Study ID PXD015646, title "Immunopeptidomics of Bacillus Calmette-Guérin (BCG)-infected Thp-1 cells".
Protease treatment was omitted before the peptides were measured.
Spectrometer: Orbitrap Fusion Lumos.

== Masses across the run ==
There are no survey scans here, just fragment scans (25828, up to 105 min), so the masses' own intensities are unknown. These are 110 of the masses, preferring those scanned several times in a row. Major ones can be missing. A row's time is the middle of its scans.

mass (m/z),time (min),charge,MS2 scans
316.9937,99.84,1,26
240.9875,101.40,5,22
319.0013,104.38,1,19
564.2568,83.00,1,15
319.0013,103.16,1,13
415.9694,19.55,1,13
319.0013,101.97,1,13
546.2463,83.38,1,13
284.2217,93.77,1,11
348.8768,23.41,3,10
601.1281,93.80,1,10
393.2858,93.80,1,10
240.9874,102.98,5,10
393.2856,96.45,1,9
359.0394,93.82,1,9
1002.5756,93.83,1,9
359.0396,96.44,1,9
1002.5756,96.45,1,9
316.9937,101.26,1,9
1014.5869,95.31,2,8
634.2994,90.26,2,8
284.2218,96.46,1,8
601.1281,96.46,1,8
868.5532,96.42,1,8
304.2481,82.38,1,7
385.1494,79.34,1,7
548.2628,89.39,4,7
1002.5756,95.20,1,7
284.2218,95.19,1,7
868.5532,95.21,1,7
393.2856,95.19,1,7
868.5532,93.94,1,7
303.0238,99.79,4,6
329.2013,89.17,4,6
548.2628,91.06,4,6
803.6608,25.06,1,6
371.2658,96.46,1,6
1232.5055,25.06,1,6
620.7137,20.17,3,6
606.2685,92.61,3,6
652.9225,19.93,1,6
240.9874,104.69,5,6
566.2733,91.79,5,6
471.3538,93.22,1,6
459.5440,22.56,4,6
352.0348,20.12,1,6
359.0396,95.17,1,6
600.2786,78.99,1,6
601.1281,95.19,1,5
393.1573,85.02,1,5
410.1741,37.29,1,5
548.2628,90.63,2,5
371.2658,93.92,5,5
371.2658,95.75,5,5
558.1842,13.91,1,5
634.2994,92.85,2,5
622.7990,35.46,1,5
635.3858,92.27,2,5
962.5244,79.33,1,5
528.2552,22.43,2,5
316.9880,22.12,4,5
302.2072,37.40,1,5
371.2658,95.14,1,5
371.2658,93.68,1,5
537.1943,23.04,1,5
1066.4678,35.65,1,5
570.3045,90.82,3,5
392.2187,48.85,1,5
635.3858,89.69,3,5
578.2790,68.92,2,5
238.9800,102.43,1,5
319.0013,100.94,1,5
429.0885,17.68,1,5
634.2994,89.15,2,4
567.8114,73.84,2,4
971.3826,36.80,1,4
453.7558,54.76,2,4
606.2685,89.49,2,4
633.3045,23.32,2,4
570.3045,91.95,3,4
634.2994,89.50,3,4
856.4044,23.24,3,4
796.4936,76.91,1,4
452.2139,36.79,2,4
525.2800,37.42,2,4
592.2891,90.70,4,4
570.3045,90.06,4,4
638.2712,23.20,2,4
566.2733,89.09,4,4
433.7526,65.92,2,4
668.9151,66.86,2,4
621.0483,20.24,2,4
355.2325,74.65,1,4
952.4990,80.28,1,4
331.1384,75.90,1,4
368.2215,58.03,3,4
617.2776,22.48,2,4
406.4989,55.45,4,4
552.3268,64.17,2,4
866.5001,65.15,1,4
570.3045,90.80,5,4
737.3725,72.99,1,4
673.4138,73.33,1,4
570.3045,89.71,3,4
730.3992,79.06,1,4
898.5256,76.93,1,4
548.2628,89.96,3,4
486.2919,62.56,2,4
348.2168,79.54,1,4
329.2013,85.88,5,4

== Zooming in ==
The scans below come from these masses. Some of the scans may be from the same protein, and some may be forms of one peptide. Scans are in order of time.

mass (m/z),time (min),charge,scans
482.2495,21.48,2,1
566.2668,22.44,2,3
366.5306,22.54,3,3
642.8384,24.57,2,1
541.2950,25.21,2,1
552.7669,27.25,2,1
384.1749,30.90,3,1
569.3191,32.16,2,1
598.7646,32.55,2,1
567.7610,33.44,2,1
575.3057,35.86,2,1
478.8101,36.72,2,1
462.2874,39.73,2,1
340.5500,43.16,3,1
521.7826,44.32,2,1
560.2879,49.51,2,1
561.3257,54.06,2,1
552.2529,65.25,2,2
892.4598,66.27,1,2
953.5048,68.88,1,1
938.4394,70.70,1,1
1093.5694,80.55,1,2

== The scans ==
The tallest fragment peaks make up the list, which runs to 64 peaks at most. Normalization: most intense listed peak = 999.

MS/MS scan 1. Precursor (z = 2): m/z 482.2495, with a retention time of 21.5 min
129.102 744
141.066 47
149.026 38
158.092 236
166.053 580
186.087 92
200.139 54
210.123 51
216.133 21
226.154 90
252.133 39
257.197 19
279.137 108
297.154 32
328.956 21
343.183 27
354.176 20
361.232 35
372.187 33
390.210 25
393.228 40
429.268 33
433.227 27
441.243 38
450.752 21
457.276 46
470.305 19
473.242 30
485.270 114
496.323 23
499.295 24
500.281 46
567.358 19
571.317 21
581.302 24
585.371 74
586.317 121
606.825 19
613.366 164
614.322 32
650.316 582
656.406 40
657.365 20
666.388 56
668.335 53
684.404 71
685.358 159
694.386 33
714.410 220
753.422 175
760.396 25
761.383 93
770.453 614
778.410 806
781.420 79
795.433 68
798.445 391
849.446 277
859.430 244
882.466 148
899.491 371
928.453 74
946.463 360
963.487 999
Call: NAKGKDAIM[Oxidation]
Chance of being right: 99%
Alternative assignments: none
From: Syntaxin-binding protein 3 (STXBP3, O00186, Homo sapiens)
Peak annotations: 158.092 = a2, 166.053 = y1, 186.087 = b2, 279.137 = y2, 297.154 = y5^2+, 343.183 = b7^2+, 354.176 = b4-NH3, 372.187 = internal-GKDA, 473.242 = p-H2O^2+, 499.295 = b5, 586.317 = y6-CH4SO, 614.322 = b6, 650.316 = y6, 657.365 = a7, 668.335 = b7-NH3, 685.358 = b7, 714.410 = y7-CH4SO, 760.396 = y7-H2O, 761.383 = y7-NH3, 770.453 = a8, 778.410 = y7, 781.420 = b8-NH3, 798.445 = b8, 849.446 = y8, 963.487 = p

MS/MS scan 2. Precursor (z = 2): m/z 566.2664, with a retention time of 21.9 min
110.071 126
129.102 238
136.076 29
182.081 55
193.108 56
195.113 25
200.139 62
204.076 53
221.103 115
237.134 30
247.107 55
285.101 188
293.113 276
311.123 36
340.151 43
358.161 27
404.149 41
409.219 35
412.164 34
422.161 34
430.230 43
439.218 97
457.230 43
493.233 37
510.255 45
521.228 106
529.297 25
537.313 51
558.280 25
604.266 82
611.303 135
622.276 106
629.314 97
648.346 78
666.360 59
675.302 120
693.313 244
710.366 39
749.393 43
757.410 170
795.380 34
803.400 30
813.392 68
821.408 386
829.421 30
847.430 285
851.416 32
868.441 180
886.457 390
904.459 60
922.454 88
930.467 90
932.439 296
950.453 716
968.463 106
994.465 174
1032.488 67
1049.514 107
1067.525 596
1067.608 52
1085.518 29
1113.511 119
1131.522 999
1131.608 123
Call: HM[Oxidation]HVTAKEY
Chance of being right: 99%
Alternative assignments: none
From: Translation initiation factor eIF2B subunit epsilon (EIF2B5, Q13144, Homo sapiens)
Peak annotations: 110.071 = imm. H, 136.076 = imm. Y, 182.081 = y1, 200.139 = internal-AK, 221.103 = b2-CH4SO, 237.134 = internal-HV, 285.101 = b2, 293.113 = y2-H2O, 311.123 = y2, 358.161 = b3-CH4SO, 404.149 = b3-H2O, 409.219 = internal-HVTA, 422.161 = b3, 430.230 = internal-TAKE, 439.218 = y3, 457.230 = b4-CH4SO, 493.233 = y4-NH3, 510.255 = y4, 521.228 = b4, 558.280 = b5-CH4SO, 604.266 = b5-H2O, 611.303 = y5, 622.276 = b5, 629.314 = b6-CH4SO, 675.302 = b6-H2O, 693.313 = b6, 710.366 = y6, 757.410 = b7-CH4SO, 803.400 = b7-H2O, 821.408 = b7, 829.421 = y7-H2O, 847.430 = y7, 886.457 = b8-CH4SO, 922.454 = a8, 930.467 = y8-CH4SO, 932.439 = b8-H2O, 950.453 = b8, 994.465 = y8, 1131.522 = p

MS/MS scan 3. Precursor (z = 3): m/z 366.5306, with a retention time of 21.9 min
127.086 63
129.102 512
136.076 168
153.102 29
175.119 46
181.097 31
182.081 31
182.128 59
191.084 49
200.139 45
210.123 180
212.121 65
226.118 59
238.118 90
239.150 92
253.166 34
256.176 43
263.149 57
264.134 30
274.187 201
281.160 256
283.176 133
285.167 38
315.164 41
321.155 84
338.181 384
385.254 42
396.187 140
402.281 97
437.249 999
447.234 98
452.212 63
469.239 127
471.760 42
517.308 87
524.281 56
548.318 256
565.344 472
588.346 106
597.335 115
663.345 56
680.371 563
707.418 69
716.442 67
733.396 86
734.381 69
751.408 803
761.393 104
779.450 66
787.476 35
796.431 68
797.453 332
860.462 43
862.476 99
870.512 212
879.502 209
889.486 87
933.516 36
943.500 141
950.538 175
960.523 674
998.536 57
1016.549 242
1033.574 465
Call: M[Oxidation]AKADKVRY
Chance of being right: 99%
Alternative assignments: none
From: High mobility group protein B3 (HMGB3, O15347, Homo sapiens)
Peak annotations: 136.076 = imm. Y, 182.081 = y1, 191.084 = a2, 200.139 = internal-AK, 256.176 = internal-VR, 283.176 = y4^2+, 315.164 = internal-KAD, 321.155 = y2-NH3, 338.181 = y2, 437.249 = y3, 469.239 = b5-CH4SO, 548.318 = y4-NH3, 565.344 = y4, 597.335 = b6-CH4SO, 663.345 = y5-NH3, 680.371 = y5, 733.396 = y6-H2O, 734.381 = y6-NH3, 751.408 = y6, 862.476 = y7-NH3, 879.502 = y7, 933.516 = y8-NH3, 950.538 = y8

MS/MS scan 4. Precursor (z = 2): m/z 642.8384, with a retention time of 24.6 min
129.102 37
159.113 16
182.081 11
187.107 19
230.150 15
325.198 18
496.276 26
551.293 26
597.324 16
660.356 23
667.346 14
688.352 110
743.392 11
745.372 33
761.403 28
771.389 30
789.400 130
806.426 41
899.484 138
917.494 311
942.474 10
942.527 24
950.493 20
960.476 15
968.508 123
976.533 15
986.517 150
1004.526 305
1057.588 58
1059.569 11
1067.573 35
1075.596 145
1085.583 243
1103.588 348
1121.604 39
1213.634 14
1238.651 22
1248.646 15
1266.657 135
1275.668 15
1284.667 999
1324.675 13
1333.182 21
Call: APRPEHTKSVY
Chance of being right: 99%
Alternative assignments: none
From: Serine/threonine-protein kinase PAK 1 (PAK1, Q13153, Homo sapiens)
Peak annotations: 159.113 = internal-SV-CO, 182.081 = y1, 187.107 = internal-SV, 230.150 = internal-TK, 325.198 = b3, 496.276 = y4, 551.293 = b5, 597.324 = y5, 660.356 = a6, 688.352 = b6, 761.403 = a7, 771.389 = b7-H2O, 789.400 = b7, 899.484 = b8-H2O, 917.494 = b8, 942.474 = y8-H2O, 960.476 = y8, 976.533 = a9, 986.517 = b9-H2O, 1004.526 = b9, 1075.596 = a10, 1085.583 = b10-H2O, 1103.588 = b10, 1213.634 = y10, 1284.667 = p

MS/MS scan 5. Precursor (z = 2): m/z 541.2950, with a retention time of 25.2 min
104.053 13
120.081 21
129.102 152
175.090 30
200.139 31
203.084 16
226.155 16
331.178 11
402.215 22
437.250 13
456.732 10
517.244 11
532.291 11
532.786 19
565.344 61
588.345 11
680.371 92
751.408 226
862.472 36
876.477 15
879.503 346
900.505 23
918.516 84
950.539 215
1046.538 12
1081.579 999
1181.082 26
Relative to scan 3, the neutral mass is about 15.99 Da lighter. Shared peaks include that scan's y3, y4, y5, y6, y7 and y8.
Call: MAKADKVRY
Chance of being right: 99%
Alternative assignments: none
From: High mobility group protein B3 (HMGB3, O15347, Homo sapiens)
Peak annotations: 104.053 = imm. M, 175.090 = a2, 200.139 = internal-AK, 203.084 = b2, 331.178 = b3, 402.215 = b4, 437.250 = y3, 517.244 = b5, 532.291 = p-H2O^2+, 532.786 = p-NH3^2+, 565.344 = y4, 680.371 = y5, 751.408 = y6, 862.472 = y7-NH3, 879.503 = y7, 900.505 = b8, 950.539 = y8, 1081.579 = p

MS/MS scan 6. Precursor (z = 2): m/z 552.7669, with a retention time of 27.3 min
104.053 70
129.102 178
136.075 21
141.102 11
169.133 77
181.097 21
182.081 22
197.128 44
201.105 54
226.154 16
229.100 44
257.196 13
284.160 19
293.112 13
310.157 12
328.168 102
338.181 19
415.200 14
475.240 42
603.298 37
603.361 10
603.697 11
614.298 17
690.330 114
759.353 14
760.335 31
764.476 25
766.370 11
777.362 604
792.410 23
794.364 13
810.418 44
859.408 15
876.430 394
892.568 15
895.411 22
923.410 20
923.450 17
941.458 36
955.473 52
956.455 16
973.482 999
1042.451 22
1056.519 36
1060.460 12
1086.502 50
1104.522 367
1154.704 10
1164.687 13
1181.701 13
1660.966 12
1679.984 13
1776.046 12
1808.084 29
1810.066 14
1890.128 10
Call: MPVSSQHRY
Chance of being right: 99%
Alternative assignments: none
From: RAF proto-oncogene serine/threonine-protein kinase (RAF1, P04049, Homo sapiens)
Peak annotations: 104.053 = imm. M, 136.075 = imm. Y, 169.133 = internal-PV-CO, 182.081 = y1, 197.128 = internal-PV, 201.105 = a2, 229.100 = b2, 284.160 = internal-PVS, 310.157 = b3-H2O, 328.168 = b3, 338.181 = y2, 415.200 = b4, 475.240 = y3, 603.298 = y4, 690.330 = y5, 759.353 = y6-H2O, 760.335 = y6-NH3, 777.362 = y6, 859.408 = y7-NH3, 876.430 = y7, 923.450 = b8, 955.473 = y8-H2O, 956.455 = y8-NH3, 973.482 = y8, 1104.522 = p

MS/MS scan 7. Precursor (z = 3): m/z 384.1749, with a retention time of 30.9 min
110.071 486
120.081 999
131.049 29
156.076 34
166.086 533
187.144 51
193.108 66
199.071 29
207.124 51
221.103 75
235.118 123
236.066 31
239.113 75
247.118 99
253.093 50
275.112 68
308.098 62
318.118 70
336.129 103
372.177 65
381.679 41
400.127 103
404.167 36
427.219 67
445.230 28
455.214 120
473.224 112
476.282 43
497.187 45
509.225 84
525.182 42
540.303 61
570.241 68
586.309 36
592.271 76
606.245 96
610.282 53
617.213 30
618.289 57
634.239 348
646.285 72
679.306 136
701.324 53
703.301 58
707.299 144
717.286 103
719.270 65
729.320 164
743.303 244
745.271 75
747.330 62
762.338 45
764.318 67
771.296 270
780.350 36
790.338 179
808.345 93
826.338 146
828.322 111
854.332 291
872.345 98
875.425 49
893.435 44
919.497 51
Call: M[Oxidation]DHPHHTLF
Chance of being right: 99%
Alternative assignments: none
From: Serine-protein kinase ATM (ATM, Q13315, Homo sapiens)
Peak annotations: 110.071 = imm. H, 120.081 = imm. F, 166.086 = y1, 199.071 = b2-CH4SO, 207.124 = internal-HP-CO, 221.103 = internal-HT-H2O, 235.118 = internal-HP, 239.113 = internal-HT, 253.093 = internal-DH, 336.129 = b3-CH4SO, 372.177 = internal-HPH, 400.127 = b3, 473.224 = internal-PHHT, 570.241 = b5-CH4SO, 586.309 = internal-PHHTL, 606.245 = a5, 634.239 = b5, 707.299 = b6-CH4SO, 743.303 = a6, 771.296 = b6, 808.345 = b7-CH4SO, 854.332 = b7-H2O, 872.345 = b7

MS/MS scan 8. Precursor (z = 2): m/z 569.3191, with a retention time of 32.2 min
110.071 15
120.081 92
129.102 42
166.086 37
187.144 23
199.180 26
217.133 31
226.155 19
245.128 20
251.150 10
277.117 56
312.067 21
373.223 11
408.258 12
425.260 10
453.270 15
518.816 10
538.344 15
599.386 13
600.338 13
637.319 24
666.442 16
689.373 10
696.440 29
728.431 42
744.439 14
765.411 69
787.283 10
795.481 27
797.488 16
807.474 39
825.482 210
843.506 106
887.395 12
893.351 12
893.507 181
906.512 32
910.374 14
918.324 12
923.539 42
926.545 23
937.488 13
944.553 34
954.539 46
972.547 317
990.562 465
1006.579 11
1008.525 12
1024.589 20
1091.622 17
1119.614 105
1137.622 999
Call: FPKKKDVEF
Chance of being right: 99%
Alternative assignments: none
From: Mediator of RNA polymerase II transcription subunit 13 (MED13, Q9UHV7, Homo sapiens)
Peak annotations: 120.081 = imm. F, 166.086 = y1, 217.133 = a2, 226.155 = internal-PK, 245.128 = b2, 277.117 = y2-H2O, 373.223 = b3, 637.319 = y5, 696.440 = internal-PKKKDV, 744.439 = b6, 765.411 = y6, 843.506 = b7, 893.507 = y7, 944.553 = a8, 954.539 = b8-H2O, 972.547 = b8, 990.562 = y8, 1137.622 = p

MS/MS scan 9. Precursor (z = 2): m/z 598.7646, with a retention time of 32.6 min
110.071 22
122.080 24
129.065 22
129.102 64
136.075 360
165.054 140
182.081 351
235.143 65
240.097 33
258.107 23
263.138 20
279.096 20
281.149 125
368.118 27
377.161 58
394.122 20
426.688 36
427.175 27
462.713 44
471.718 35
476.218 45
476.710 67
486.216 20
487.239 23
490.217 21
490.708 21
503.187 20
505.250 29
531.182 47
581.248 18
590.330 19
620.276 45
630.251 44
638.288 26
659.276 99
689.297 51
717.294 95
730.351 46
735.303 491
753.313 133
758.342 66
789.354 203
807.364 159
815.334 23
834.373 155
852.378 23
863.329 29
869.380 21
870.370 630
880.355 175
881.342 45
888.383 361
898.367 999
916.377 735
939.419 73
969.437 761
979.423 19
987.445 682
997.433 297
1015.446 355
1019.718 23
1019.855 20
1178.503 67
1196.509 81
Call: EQKHDDYVY
Chance of being right: 99%
Alternative assignments: none
From: Probable RNA polymerase II nuclear localization protein SLC7A6OS (SLC7A6OS, Q96CW6, Homo sapiens)
Peak annotations: 110.071 = imm. H, 136.075 = imm. Y, 182.081 = y1, 240.097 = b2-H2O, 258.107 = b2, 263.138 = y2-H2O, 279.096 = internal-DY, 281.149 = y2, 368.118 = internal-HDD, 377.161 = b6^2+, 394.122 = internal-DDY, 505.250 = b4-H2O, 531.182 = internal-HDDY, 620.276 = b5-H2O, 638.288 = b5, 735.303 = b6-H2O, 753.313 = b6, 888.383 = a7, 898.367 = b7-H2O, 916.377 = b7, 939.419 = y7, 987.445 = a8, 997.433 = b8-H2O, 1015.446 = b8

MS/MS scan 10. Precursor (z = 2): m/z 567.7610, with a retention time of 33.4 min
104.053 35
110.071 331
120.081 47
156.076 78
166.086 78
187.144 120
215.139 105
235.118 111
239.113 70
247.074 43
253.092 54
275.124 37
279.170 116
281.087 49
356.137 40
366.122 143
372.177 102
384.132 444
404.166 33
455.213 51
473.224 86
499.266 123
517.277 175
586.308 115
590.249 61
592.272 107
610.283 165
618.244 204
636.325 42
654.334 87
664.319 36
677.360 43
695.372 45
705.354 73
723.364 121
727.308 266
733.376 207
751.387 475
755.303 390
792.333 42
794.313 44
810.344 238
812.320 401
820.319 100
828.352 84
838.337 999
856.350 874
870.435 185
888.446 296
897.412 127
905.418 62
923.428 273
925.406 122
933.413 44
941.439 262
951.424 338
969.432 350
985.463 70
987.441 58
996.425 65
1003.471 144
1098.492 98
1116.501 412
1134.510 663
Against scan 7, the neutral mass is about 16.00 Da lighter. Shared peaks include scan 7's y1. Moved by the same mass: scan 7's b3 to 384.132, b5 to 618.244, b6 to 755.303, b7 to 856.350.
Call: MDHPHHTLF
Chance of being right: 99%
Alternative assignments: none
From: Serine-protein kinase ATM (ATM, Q13315, Homo sapiens)
Peak annotations: 104.053 = imm. M, 110.071 = imm. H, 120.081 = imm. F, 166.086 = y1, 187.144 = internal-TL-CO, 215.139 = internal-TL, 235.118 = internal-HP, 239.113 = internal-HT, 247.074 = b2, 253.092 = internal-DH, 275.124 = internal-HH, 279.170 = y2, 356.137 = a3, 366.122 = b3-H2O, 372.177 = internal-HPH, 384.132 = b3, 473.224 = internal-PHHT, 499.266 = y4-H2O, 517.277 = y4, 586.308 = internal-PHHTL, 590.249 = a5, 618.244 = b5, 636.325 = y5-H2O, 654.334 = y5, 727.308 = a6, 733.376 = y6-H2O, 751.387 = y6, 755.303 = b6, 828.352 = a7, 838.337 = b7-H2O, 856.350 = b7, 870.435 = y7-H2O, 888.446 = y7, 941.439 = a8, 951.424 = b8-H2O, 969.432 = b8, 985.463 = y8-H2O, 1003.471 = y8, 1134.510 = p

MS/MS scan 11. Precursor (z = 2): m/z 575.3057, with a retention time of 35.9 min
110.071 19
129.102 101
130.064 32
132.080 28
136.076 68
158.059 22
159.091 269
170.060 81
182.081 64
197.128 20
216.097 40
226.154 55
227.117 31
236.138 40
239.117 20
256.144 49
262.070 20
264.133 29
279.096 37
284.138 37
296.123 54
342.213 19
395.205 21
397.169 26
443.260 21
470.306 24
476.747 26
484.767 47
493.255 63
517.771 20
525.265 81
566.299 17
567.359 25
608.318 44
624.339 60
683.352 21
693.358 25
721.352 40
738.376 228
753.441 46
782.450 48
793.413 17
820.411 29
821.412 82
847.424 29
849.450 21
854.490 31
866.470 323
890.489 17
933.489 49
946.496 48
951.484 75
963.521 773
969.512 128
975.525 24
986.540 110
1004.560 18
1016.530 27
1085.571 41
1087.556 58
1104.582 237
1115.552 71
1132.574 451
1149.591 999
Call: WPKNVKTNY
Chance of being right: 99%
Alternative assignments: none
From: Parafibromin (CDC73, Q6P1J9, Homo sapiens)
Peak annotations: 136.076 = imm. Y, 159.091 = imm. W, 182.081 = y1, 216.097 = internal-TN, 226.154 = internal-PK, 256.144 = a2, 279.096 = y2-NH3, 284.138 = b2, 296.123 = y2, 342.213 = internal-KNV, 395.205 = b3-NH3, 397.169 = y3, 443.260 = internal-NVKT, 470.306 = internal-KNVK, 484.767 = b8^2+, 525.265 = y4, 566.299 = p-H2O^2+, 567.359 = internal-PKNVK, 608.318 = b5-NH3, 624.339 = y5, 721.352 = y6-NH3, 738.376 = y6, 753.441 = b6, 849.450 = y7-NH3, 854.490 = b7, 866.470 = y7, 946.496 = y8-NH3, 963.521 = y8

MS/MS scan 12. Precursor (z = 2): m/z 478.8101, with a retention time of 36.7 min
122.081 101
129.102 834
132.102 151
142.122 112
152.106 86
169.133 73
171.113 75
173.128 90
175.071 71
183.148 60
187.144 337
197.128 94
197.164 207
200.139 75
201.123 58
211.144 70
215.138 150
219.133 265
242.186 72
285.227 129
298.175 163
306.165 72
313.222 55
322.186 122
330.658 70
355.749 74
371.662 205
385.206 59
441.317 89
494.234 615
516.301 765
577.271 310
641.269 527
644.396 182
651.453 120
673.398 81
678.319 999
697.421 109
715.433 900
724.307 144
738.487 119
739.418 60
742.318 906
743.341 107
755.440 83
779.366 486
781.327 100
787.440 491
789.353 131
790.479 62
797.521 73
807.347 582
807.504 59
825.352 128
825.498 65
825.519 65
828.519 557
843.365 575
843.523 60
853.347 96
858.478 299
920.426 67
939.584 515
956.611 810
Call: KIAKPLSSL
Chance of being right: 65%
Alternative assignments: KLAKPLSSL - 35%
Leucine and isoleucine cannot be told apart here.
From: Serine/threonine-protein kinase PAK 1 (PAK1, Q13153, Homo sapiens) (or a close relative)
Peak annotations for the leading candidate: 132.102 = y1, 201.123 = y2-H2O, 219.133 = y2, 242.186 = b2, 285.227 = a3, 298.175 = internal-PLS, 306.165 = y3, 313.222 = b3, 385.206 = internal-PLSS, 441.317 = b4, 516.301 = y5, 644.396 = y6, 651.453 = b6, 697.421 = y7-H2O, 715.433 = y7, 738.487 = b7, 797.521 = a8, 807.504 = b8-H2O, 825.519 = b8, 828.519 = y8, 956.611 = p

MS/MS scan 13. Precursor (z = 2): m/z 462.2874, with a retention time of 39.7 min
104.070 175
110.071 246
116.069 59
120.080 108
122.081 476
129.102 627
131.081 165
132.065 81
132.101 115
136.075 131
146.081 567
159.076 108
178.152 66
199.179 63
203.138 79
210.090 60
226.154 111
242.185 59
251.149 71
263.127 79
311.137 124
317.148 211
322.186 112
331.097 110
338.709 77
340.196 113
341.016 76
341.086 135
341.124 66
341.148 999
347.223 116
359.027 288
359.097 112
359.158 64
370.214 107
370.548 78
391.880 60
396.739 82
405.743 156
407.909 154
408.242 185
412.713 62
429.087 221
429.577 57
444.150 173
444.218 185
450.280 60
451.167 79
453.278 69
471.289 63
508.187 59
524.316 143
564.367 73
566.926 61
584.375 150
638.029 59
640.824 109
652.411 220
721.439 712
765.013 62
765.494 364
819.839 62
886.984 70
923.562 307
Call: SALKAIHAL
Chance of being right: 99%
Alternative assignments: none
From: Conserved oligomeric Golgi complex subunit 5 (COG5, Q9UP83, Homo sapiens)
Peak annotations: 110.071 = imm. H, 131.081 = a2, 132.101 = y1, 159.076 = b2, 203.138 = y2, 322.186 = y3-H2O, 340.196 = y3, 396.739 = b8^2+, 450.280 = internal-KAIH, 453.278 = y4, 471.289 = b5, 524.316 = y5, 584.375 = b6, 652.411 = y6, 721.439 = b7, 765.494 = y7, 923.562 = p

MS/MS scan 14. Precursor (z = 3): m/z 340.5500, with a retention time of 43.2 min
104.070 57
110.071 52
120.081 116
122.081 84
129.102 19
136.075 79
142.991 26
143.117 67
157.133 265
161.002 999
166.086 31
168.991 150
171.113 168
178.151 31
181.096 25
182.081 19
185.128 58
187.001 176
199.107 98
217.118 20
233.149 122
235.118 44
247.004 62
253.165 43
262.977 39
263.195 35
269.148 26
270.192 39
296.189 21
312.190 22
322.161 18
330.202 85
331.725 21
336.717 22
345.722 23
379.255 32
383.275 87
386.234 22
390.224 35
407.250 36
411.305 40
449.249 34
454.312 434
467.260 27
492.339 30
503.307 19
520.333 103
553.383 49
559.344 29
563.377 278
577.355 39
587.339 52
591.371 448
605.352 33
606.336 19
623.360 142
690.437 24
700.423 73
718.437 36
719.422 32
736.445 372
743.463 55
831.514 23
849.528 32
Call: VAILRHPTL
Chance of being right: 99%
Alternative assignments: none
From: Nucleolar pre-ribosomal-associated protein 1 (URB1, O60287, Homo sapiens)
Peak annotations: 110.071 = imm. H, 143.117 = a2, 171.113 = b2, 233.149 = y2, 312.190 = y3-H2O, 330.202 = y3, 336.717 = b6-H2O^2+, 345.722 = b6^2+, 383.275 = internal-ILR, 407.250 = internal-LRH, 449.249 = y4-H2O, 454.312 = internal-AILR, 467.260 = y4, 520.333 = internal-ILRH, 553.383 = b5, 605.352 = y5-H2O, 606.336 = y5-NH3, 623.360 = y5, 690.437 = b6, 718.437 = y6-H2O, 719.422 = y6-NH3, 736.445 = y6, 831.514 = y7-H2O, 849.528 = y7

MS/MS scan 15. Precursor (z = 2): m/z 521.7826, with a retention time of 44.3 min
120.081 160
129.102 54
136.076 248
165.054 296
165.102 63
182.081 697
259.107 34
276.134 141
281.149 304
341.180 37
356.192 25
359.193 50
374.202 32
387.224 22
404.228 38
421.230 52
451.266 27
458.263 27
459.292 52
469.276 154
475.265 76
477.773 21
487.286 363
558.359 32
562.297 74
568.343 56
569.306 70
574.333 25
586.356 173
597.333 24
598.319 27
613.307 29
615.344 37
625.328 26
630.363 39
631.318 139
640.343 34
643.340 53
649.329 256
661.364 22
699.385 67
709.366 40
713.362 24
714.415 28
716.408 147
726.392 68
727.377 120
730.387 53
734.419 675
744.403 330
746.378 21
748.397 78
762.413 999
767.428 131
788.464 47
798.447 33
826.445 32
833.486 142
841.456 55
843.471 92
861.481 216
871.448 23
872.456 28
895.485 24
Call: FQKASSIVY
Chance of being right: 99%
Alternative assignments: none
From: T-cell surface glycoprotein CD4 (CD4, P01730, Homo sapiens)
Peak annotations: 120.081 = imm. F, 136.076 = imm. Y, 182.081 = y1, 259.107 = b2-NH3, 276.134 = b2, 281.149 = y2, 359.193 = internal-ASSI, 374.202 = internal-KASS, 387.224 = internal-SSIV, 404.228 = b3, 475.265 = b4, 562.297 = b5, 631.318 = b6-H2O, 649.329 = b6, 734.419 = a7, 744.403 = b7-H2O, 762.413 = b7, 767.428 = y7, 833.486 = a8, 843.471 = b8-H2O, 861.481 = b8, 895.485 = y8

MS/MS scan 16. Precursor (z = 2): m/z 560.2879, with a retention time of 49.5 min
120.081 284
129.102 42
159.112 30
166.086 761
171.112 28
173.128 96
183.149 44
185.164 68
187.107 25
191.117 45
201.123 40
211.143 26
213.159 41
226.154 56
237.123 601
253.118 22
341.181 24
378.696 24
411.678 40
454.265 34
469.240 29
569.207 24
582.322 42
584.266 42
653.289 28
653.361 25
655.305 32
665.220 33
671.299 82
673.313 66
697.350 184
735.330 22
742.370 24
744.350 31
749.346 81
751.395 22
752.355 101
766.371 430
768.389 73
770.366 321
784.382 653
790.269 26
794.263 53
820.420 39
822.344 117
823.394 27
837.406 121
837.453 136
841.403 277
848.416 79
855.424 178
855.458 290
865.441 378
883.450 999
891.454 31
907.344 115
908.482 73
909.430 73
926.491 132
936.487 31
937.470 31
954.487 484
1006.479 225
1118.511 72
Call: LPKDQDSVAF
Chance of being right: 99%
Alternative assignments: none
From: Zinc finger protein 44 (ZNF44, P15621, Homo sapiens)
Peak annotations: 120.081 = imm. F, 159.112 = internal-SV-CO, 166.086 = y1, 171.112 = internal-VA, 183.149 = a2, 187.107 = internal-SV, 211.143 = b2, 226.154 = internal-PK, 237.123 = y2, 341.181 = internal-PKD, 454.265 = b4, 469.240 = internal-PKDQ, 582.322 = b5, 584.266 = internal-PKDQD, 671.299 = internal-PKDQDS, 697.350 = b6, 766.371 = b7-H2O, 784.382 = b7, 855.458 = a8, 865.441 = b8-H2O, 883.450 = b8, 909.430 = y8, 926.491 = a9, 954.487 = b9, 1006.479 = y9

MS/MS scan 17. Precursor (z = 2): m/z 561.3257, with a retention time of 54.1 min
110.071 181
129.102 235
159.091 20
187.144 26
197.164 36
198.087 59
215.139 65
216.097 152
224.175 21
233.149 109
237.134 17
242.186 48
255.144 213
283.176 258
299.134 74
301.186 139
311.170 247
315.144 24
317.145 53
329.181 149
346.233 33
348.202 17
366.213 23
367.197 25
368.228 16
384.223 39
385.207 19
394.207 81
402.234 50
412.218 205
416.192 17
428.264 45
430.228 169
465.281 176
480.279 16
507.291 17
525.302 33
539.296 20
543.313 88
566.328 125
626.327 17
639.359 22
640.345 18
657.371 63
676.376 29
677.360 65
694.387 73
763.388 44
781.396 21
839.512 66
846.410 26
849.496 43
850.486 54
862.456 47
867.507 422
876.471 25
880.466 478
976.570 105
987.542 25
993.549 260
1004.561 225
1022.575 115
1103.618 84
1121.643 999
Call: KLWQTPLHV
Chance of being right: 99%
Alternative assignments: none
From: Serine/threonine-protein phosphatase 6 regulatory ankyrin repeat subunit C (ANKRD52, Q8NB46, Homo sapiens)
Peak annotations: 110.071 = imm. H, 159.091 = imm. W, 224.175 = b2-H2O, 237.134 = y2-H2O, 242.186 = b2, 255.144 = y2, 315.144 = internal-WQ, 348.202 = internal-PLH, 368.228 = y3, 416.192 = internal-WQT, 428.264 = b3, 465.281 = y4, 539.296 = b4-NH3, 566.328 = y5, 639.359 = b5-H2O, 640.345 = b5-NH3, 657.371 = b5, 676.376 = y6-H2O, 677.360 = y6-NH3, 694.387 = y6, 839.512 = a7, 849.496 = b7-H2O, 850.486 = b7-NH3, 862.456 = y7-H2O, 867.507 = b7, 880.466 = y7, 976.570 = a8, 987.542 = b8-NH3, 993.549 = y8, 1004.561 = b8, 1121.643 = p

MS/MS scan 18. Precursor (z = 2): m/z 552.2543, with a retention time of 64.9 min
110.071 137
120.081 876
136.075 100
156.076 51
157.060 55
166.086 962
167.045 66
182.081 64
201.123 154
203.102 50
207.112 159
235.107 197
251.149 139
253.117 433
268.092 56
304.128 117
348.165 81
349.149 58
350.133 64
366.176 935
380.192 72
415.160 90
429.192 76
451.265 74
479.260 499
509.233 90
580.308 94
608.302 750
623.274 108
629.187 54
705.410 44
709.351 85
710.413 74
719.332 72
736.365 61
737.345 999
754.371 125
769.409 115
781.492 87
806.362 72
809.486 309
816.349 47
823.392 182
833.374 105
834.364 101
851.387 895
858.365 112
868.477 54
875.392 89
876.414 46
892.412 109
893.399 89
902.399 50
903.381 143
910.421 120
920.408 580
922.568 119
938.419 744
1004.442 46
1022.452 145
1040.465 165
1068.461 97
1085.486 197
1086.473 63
Call: DLHLEENSF
Chance of being right: 99%
Alternative assignments: none
From: Zinc finger-containing ubiquitin peptidase 1 (ZUP1, Q96AP4, Homo sapiens)
Peak annotations: 110.071 = imm. H, 120.081 = imm. F, 166.086 = y1, 201.123 = a2, 235.107 = y2-H2O, 251.149 = internal-LH, 253.117 = y2, 348.165 = b3-H2O, 349.149 = y3-H2O, 350.133 = y3-NH3, 366.176 = b3, 380.192 = internal-HLE, 429.192 = y7-H2O^2+, 451.265 = a4, 479.260 = b4, 509.233 = internal-HLEE, 580.308 = a5, 608.302 = b5, 709.351 = a6, 719.332 = b6-H2O, 737.345 = b6, 823.392 = a7, 833.374 = b7-H2O, 834.364 = b7-NH3, 851.387 = b7, 858.365 = y7-NH3, 875.392 = y7, 910.421 = a8, 920.408 = b8-H2O, 938.419 = b8

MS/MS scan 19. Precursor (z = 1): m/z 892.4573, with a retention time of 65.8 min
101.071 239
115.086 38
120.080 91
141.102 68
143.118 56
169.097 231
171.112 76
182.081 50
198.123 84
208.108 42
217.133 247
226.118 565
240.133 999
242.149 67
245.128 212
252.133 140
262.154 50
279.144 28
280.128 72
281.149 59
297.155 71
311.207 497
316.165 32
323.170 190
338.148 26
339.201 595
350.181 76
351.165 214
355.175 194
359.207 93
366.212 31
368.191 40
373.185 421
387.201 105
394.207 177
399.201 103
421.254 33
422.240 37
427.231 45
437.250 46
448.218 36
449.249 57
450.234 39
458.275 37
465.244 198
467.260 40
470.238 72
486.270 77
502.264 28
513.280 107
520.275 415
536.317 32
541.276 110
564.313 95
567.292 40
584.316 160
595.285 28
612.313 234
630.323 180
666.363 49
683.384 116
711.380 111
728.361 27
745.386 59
Call: FPQPAAVY
Chance of being right: 99%
Alternative assignments: none
From: Ataxin-2-like protein (ATXN2L, Q8WWM7, Homo sapiens)
Peak annotations: 101.071 = imm. Q, 120.080 = imm. F, 182.081 = y1, 217.133 = a2, 240.133 = internal-PAA, 242.149 = internal-AAV, 245.128 = b2, 281.149 = y2, 297.155 = internal-QPA, 323.170 = internal-PQP, 339.201 = internal-PAAV, 368.191 = internal-QPAA, 373.185 = b3, 394.207 = internal-PQPA, 465.244 = internal-PQPAA, 470.238 = b4, 513.280 = a5, 520.275 = y5, 541.276 = b5, 564.313 = internal-PQPAAV, 584.316 = a6, 595.285 = b6-NH3, 612.313 = b6, 683.384 = a7, 711.380 = b7, 728.361 = y7-NH3, 745.386 = y7

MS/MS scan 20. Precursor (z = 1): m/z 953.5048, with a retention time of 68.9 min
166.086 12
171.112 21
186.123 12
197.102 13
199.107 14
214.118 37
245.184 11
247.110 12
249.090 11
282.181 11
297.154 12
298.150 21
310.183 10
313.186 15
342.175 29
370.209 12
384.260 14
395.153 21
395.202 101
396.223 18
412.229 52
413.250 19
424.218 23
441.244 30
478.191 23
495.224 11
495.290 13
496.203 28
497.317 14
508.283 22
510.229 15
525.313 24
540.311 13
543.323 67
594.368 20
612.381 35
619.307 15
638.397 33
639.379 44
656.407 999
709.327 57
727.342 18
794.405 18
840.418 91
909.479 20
Call: [Gln->pyro-Glu]-QADPTGRLL
Chance of being right: 98%
Alternative assignments: none
From: Myeloid differentiation primary response protein MyD88 (MYD88, Q99836, Homo sapiens)
Peak annotations: 171.112 = internal-PT-CO, 199.107 = internal-PT, 245.184 = y2, 395.153 = b4, 412.229 = internal-PTGR, 478.191 = b5-H2O, 496.203 = b5, 525.313 = internal-PTGRL, 638.397 = y6-H2O, 639.379 = y6-NH3, 656.407 = y6, 709.327 = b7

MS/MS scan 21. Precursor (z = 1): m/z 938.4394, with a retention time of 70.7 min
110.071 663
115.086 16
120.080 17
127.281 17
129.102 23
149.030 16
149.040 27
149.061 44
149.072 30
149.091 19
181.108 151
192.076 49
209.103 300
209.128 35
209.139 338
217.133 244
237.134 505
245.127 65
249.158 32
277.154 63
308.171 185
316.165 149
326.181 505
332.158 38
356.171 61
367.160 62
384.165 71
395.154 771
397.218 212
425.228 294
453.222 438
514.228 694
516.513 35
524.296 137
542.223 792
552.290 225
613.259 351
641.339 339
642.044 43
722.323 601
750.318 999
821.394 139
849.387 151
Call: [Gln->pyro-Glu]-QADPFAHVA
Chance of being right: 99%
Alternative assignments: none
From: Polyphosphoinositide phosphatase (FIG4, Q92562, Homo sapiens)
Peak annotations: 110.071 = imm. H, 120.080 = imm. F, 181.108 = internal-AH-CO, 209.103 = internal-AH, 209.139 = internal-HV-CO, 217.133 = internal-PF-CO, 237.134 = internal-HV, 245.127 = internal-PF, 308.171 = y3-H2O, 316.165 = internal-PFA, 326.181 = y3, 356.171 = internal-FAH, 367.160 = a4, 395.154 = b4, 397.218 = y4, 453.222 = internal-PFAH, 514.228 = a5, 542.223 = b5, 552.290 = internal-PFAHV, 613.259 = b6, 641.339 = y6, 722.323 = a7, 750.318 = b7, 821.394 = a8, 849.387 = b8

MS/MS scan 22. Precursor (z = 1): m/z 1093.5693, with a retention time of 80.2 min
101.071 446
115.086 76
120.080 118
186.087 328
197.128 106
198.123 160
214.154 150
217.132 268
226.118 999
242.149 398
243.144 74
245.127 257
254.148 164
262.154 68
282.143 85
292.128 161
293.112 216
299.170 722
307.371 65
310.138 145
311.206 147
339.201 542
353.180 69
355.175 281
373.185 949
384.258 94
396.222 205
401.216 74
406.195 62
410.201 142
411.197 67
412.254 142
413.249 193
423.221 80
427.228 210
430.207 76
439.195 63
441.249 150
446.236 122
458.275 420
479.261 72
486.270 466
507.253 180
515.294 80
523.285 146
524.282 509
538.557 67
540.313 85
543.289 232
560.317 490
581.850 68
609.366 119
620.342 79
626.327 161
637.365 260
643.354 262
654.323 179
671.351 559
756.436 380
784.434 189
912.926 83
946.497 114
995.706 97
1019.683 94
Call: FPQIGQIQY
Chance of being right: 99%
Alternative assignments: none
From: Sideroflexin-4 (SFXN4, Q6P4A7, Homo sapiens)
Peak annotations: 101.071 = imm. Q, 120.080 = imm. F, 217.132 = a2, 245.127 = b2, 292.128 = y2-H2O, 299.170 = internal-QIG, 310.138 = y2, 339.201 = internal-PQI, 373.185 = b3, 396.222 = internal-PQIG, 412.254 = internal-IGQI, 423.221 = y3, 427.228 = internal-QIGQ, 458.275 = a4, 486.270 = b4, 515.294 = a5, 524.282 = internal-PQIGQ, 543.289 = b5, 637.365 = internal-PQIGQI, 643.354 = a6, 654.323 = b6-NH3, 671.351 = b6, 756.436 = a7, 784.434 = b7, 946.497 = y8

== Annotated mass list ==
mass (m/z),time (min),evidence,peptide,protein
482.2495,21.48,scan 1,NAKGKDAIM[Oxidation],STXBP3
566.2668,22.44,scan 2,HM[Oxidation]HVTAKEY,EIF2B5
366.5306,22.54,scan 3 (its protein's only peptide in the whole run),M[Oxidation]AKADKVRY,HMGB3 (rests on one peptide)
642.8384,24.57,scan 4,APRPEHTKSVY,PAK1
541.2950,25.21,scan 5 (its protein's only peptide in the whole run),MAKADKVRY,HMGB3 (rests on one peptide)
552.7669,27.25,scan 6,MPVSSQHRY,RAF1
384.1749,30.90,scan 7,M[Oxidation]DHPHHTLF,ATM
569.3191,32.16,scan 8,FPKKKDVEF,MED13
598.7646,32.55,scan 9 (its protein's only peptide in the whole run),EQKHDDYVY,SLC7A6OS (rests on one peptide)
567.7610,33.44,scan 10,MDHPHHTLF,ATM
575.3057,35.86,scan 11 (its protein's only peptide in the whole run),WPKNVKTNY,CDC73 (rests on one peptide)
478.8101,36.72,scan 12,KIAKPLSSL (I or L uncertain),PAK1 (or a close relative)
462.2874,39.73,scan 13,SALKAIHAL,COG5
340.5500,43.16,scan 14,VAILRHPTL,URB1
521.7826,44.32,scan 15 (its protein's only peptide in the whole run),FQKASSIVY,CD4 (rests on one peptide)
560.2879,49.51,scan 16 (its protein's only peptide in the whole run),LPKDQDSVAF,ZNF44 (rests on one peptide)
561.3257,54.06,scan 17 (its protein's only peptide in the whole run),KLWQTPLHV,ANKRD52 (rests on one peptide)
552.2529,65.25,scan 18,DLHLEENSF,ZUP1
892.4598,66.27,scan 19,FPQPAAVY,ATXN2L
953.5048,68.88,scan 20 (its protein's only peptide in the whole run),[Gln->pyro-Glu]-QADPTGRLL,MYD88 (rests on one peptide)
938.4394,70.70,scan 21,[Gln->pyro-Glu]-QADPFAHVA,FIG4
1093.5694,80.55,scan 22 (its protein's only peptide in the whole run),FPQIGQIQY,SFXN4 (rests on one peptide)

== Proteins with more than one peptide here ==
- Scans 4 and 12: 2 peptides of Serine/threonine-protein kinase PAK 1 (PAK1, Q13153, Homo sapiens). These scans cover residues 191-201 and 522-530 of its 545 residues. 1 of the peptides could also come from a close relative.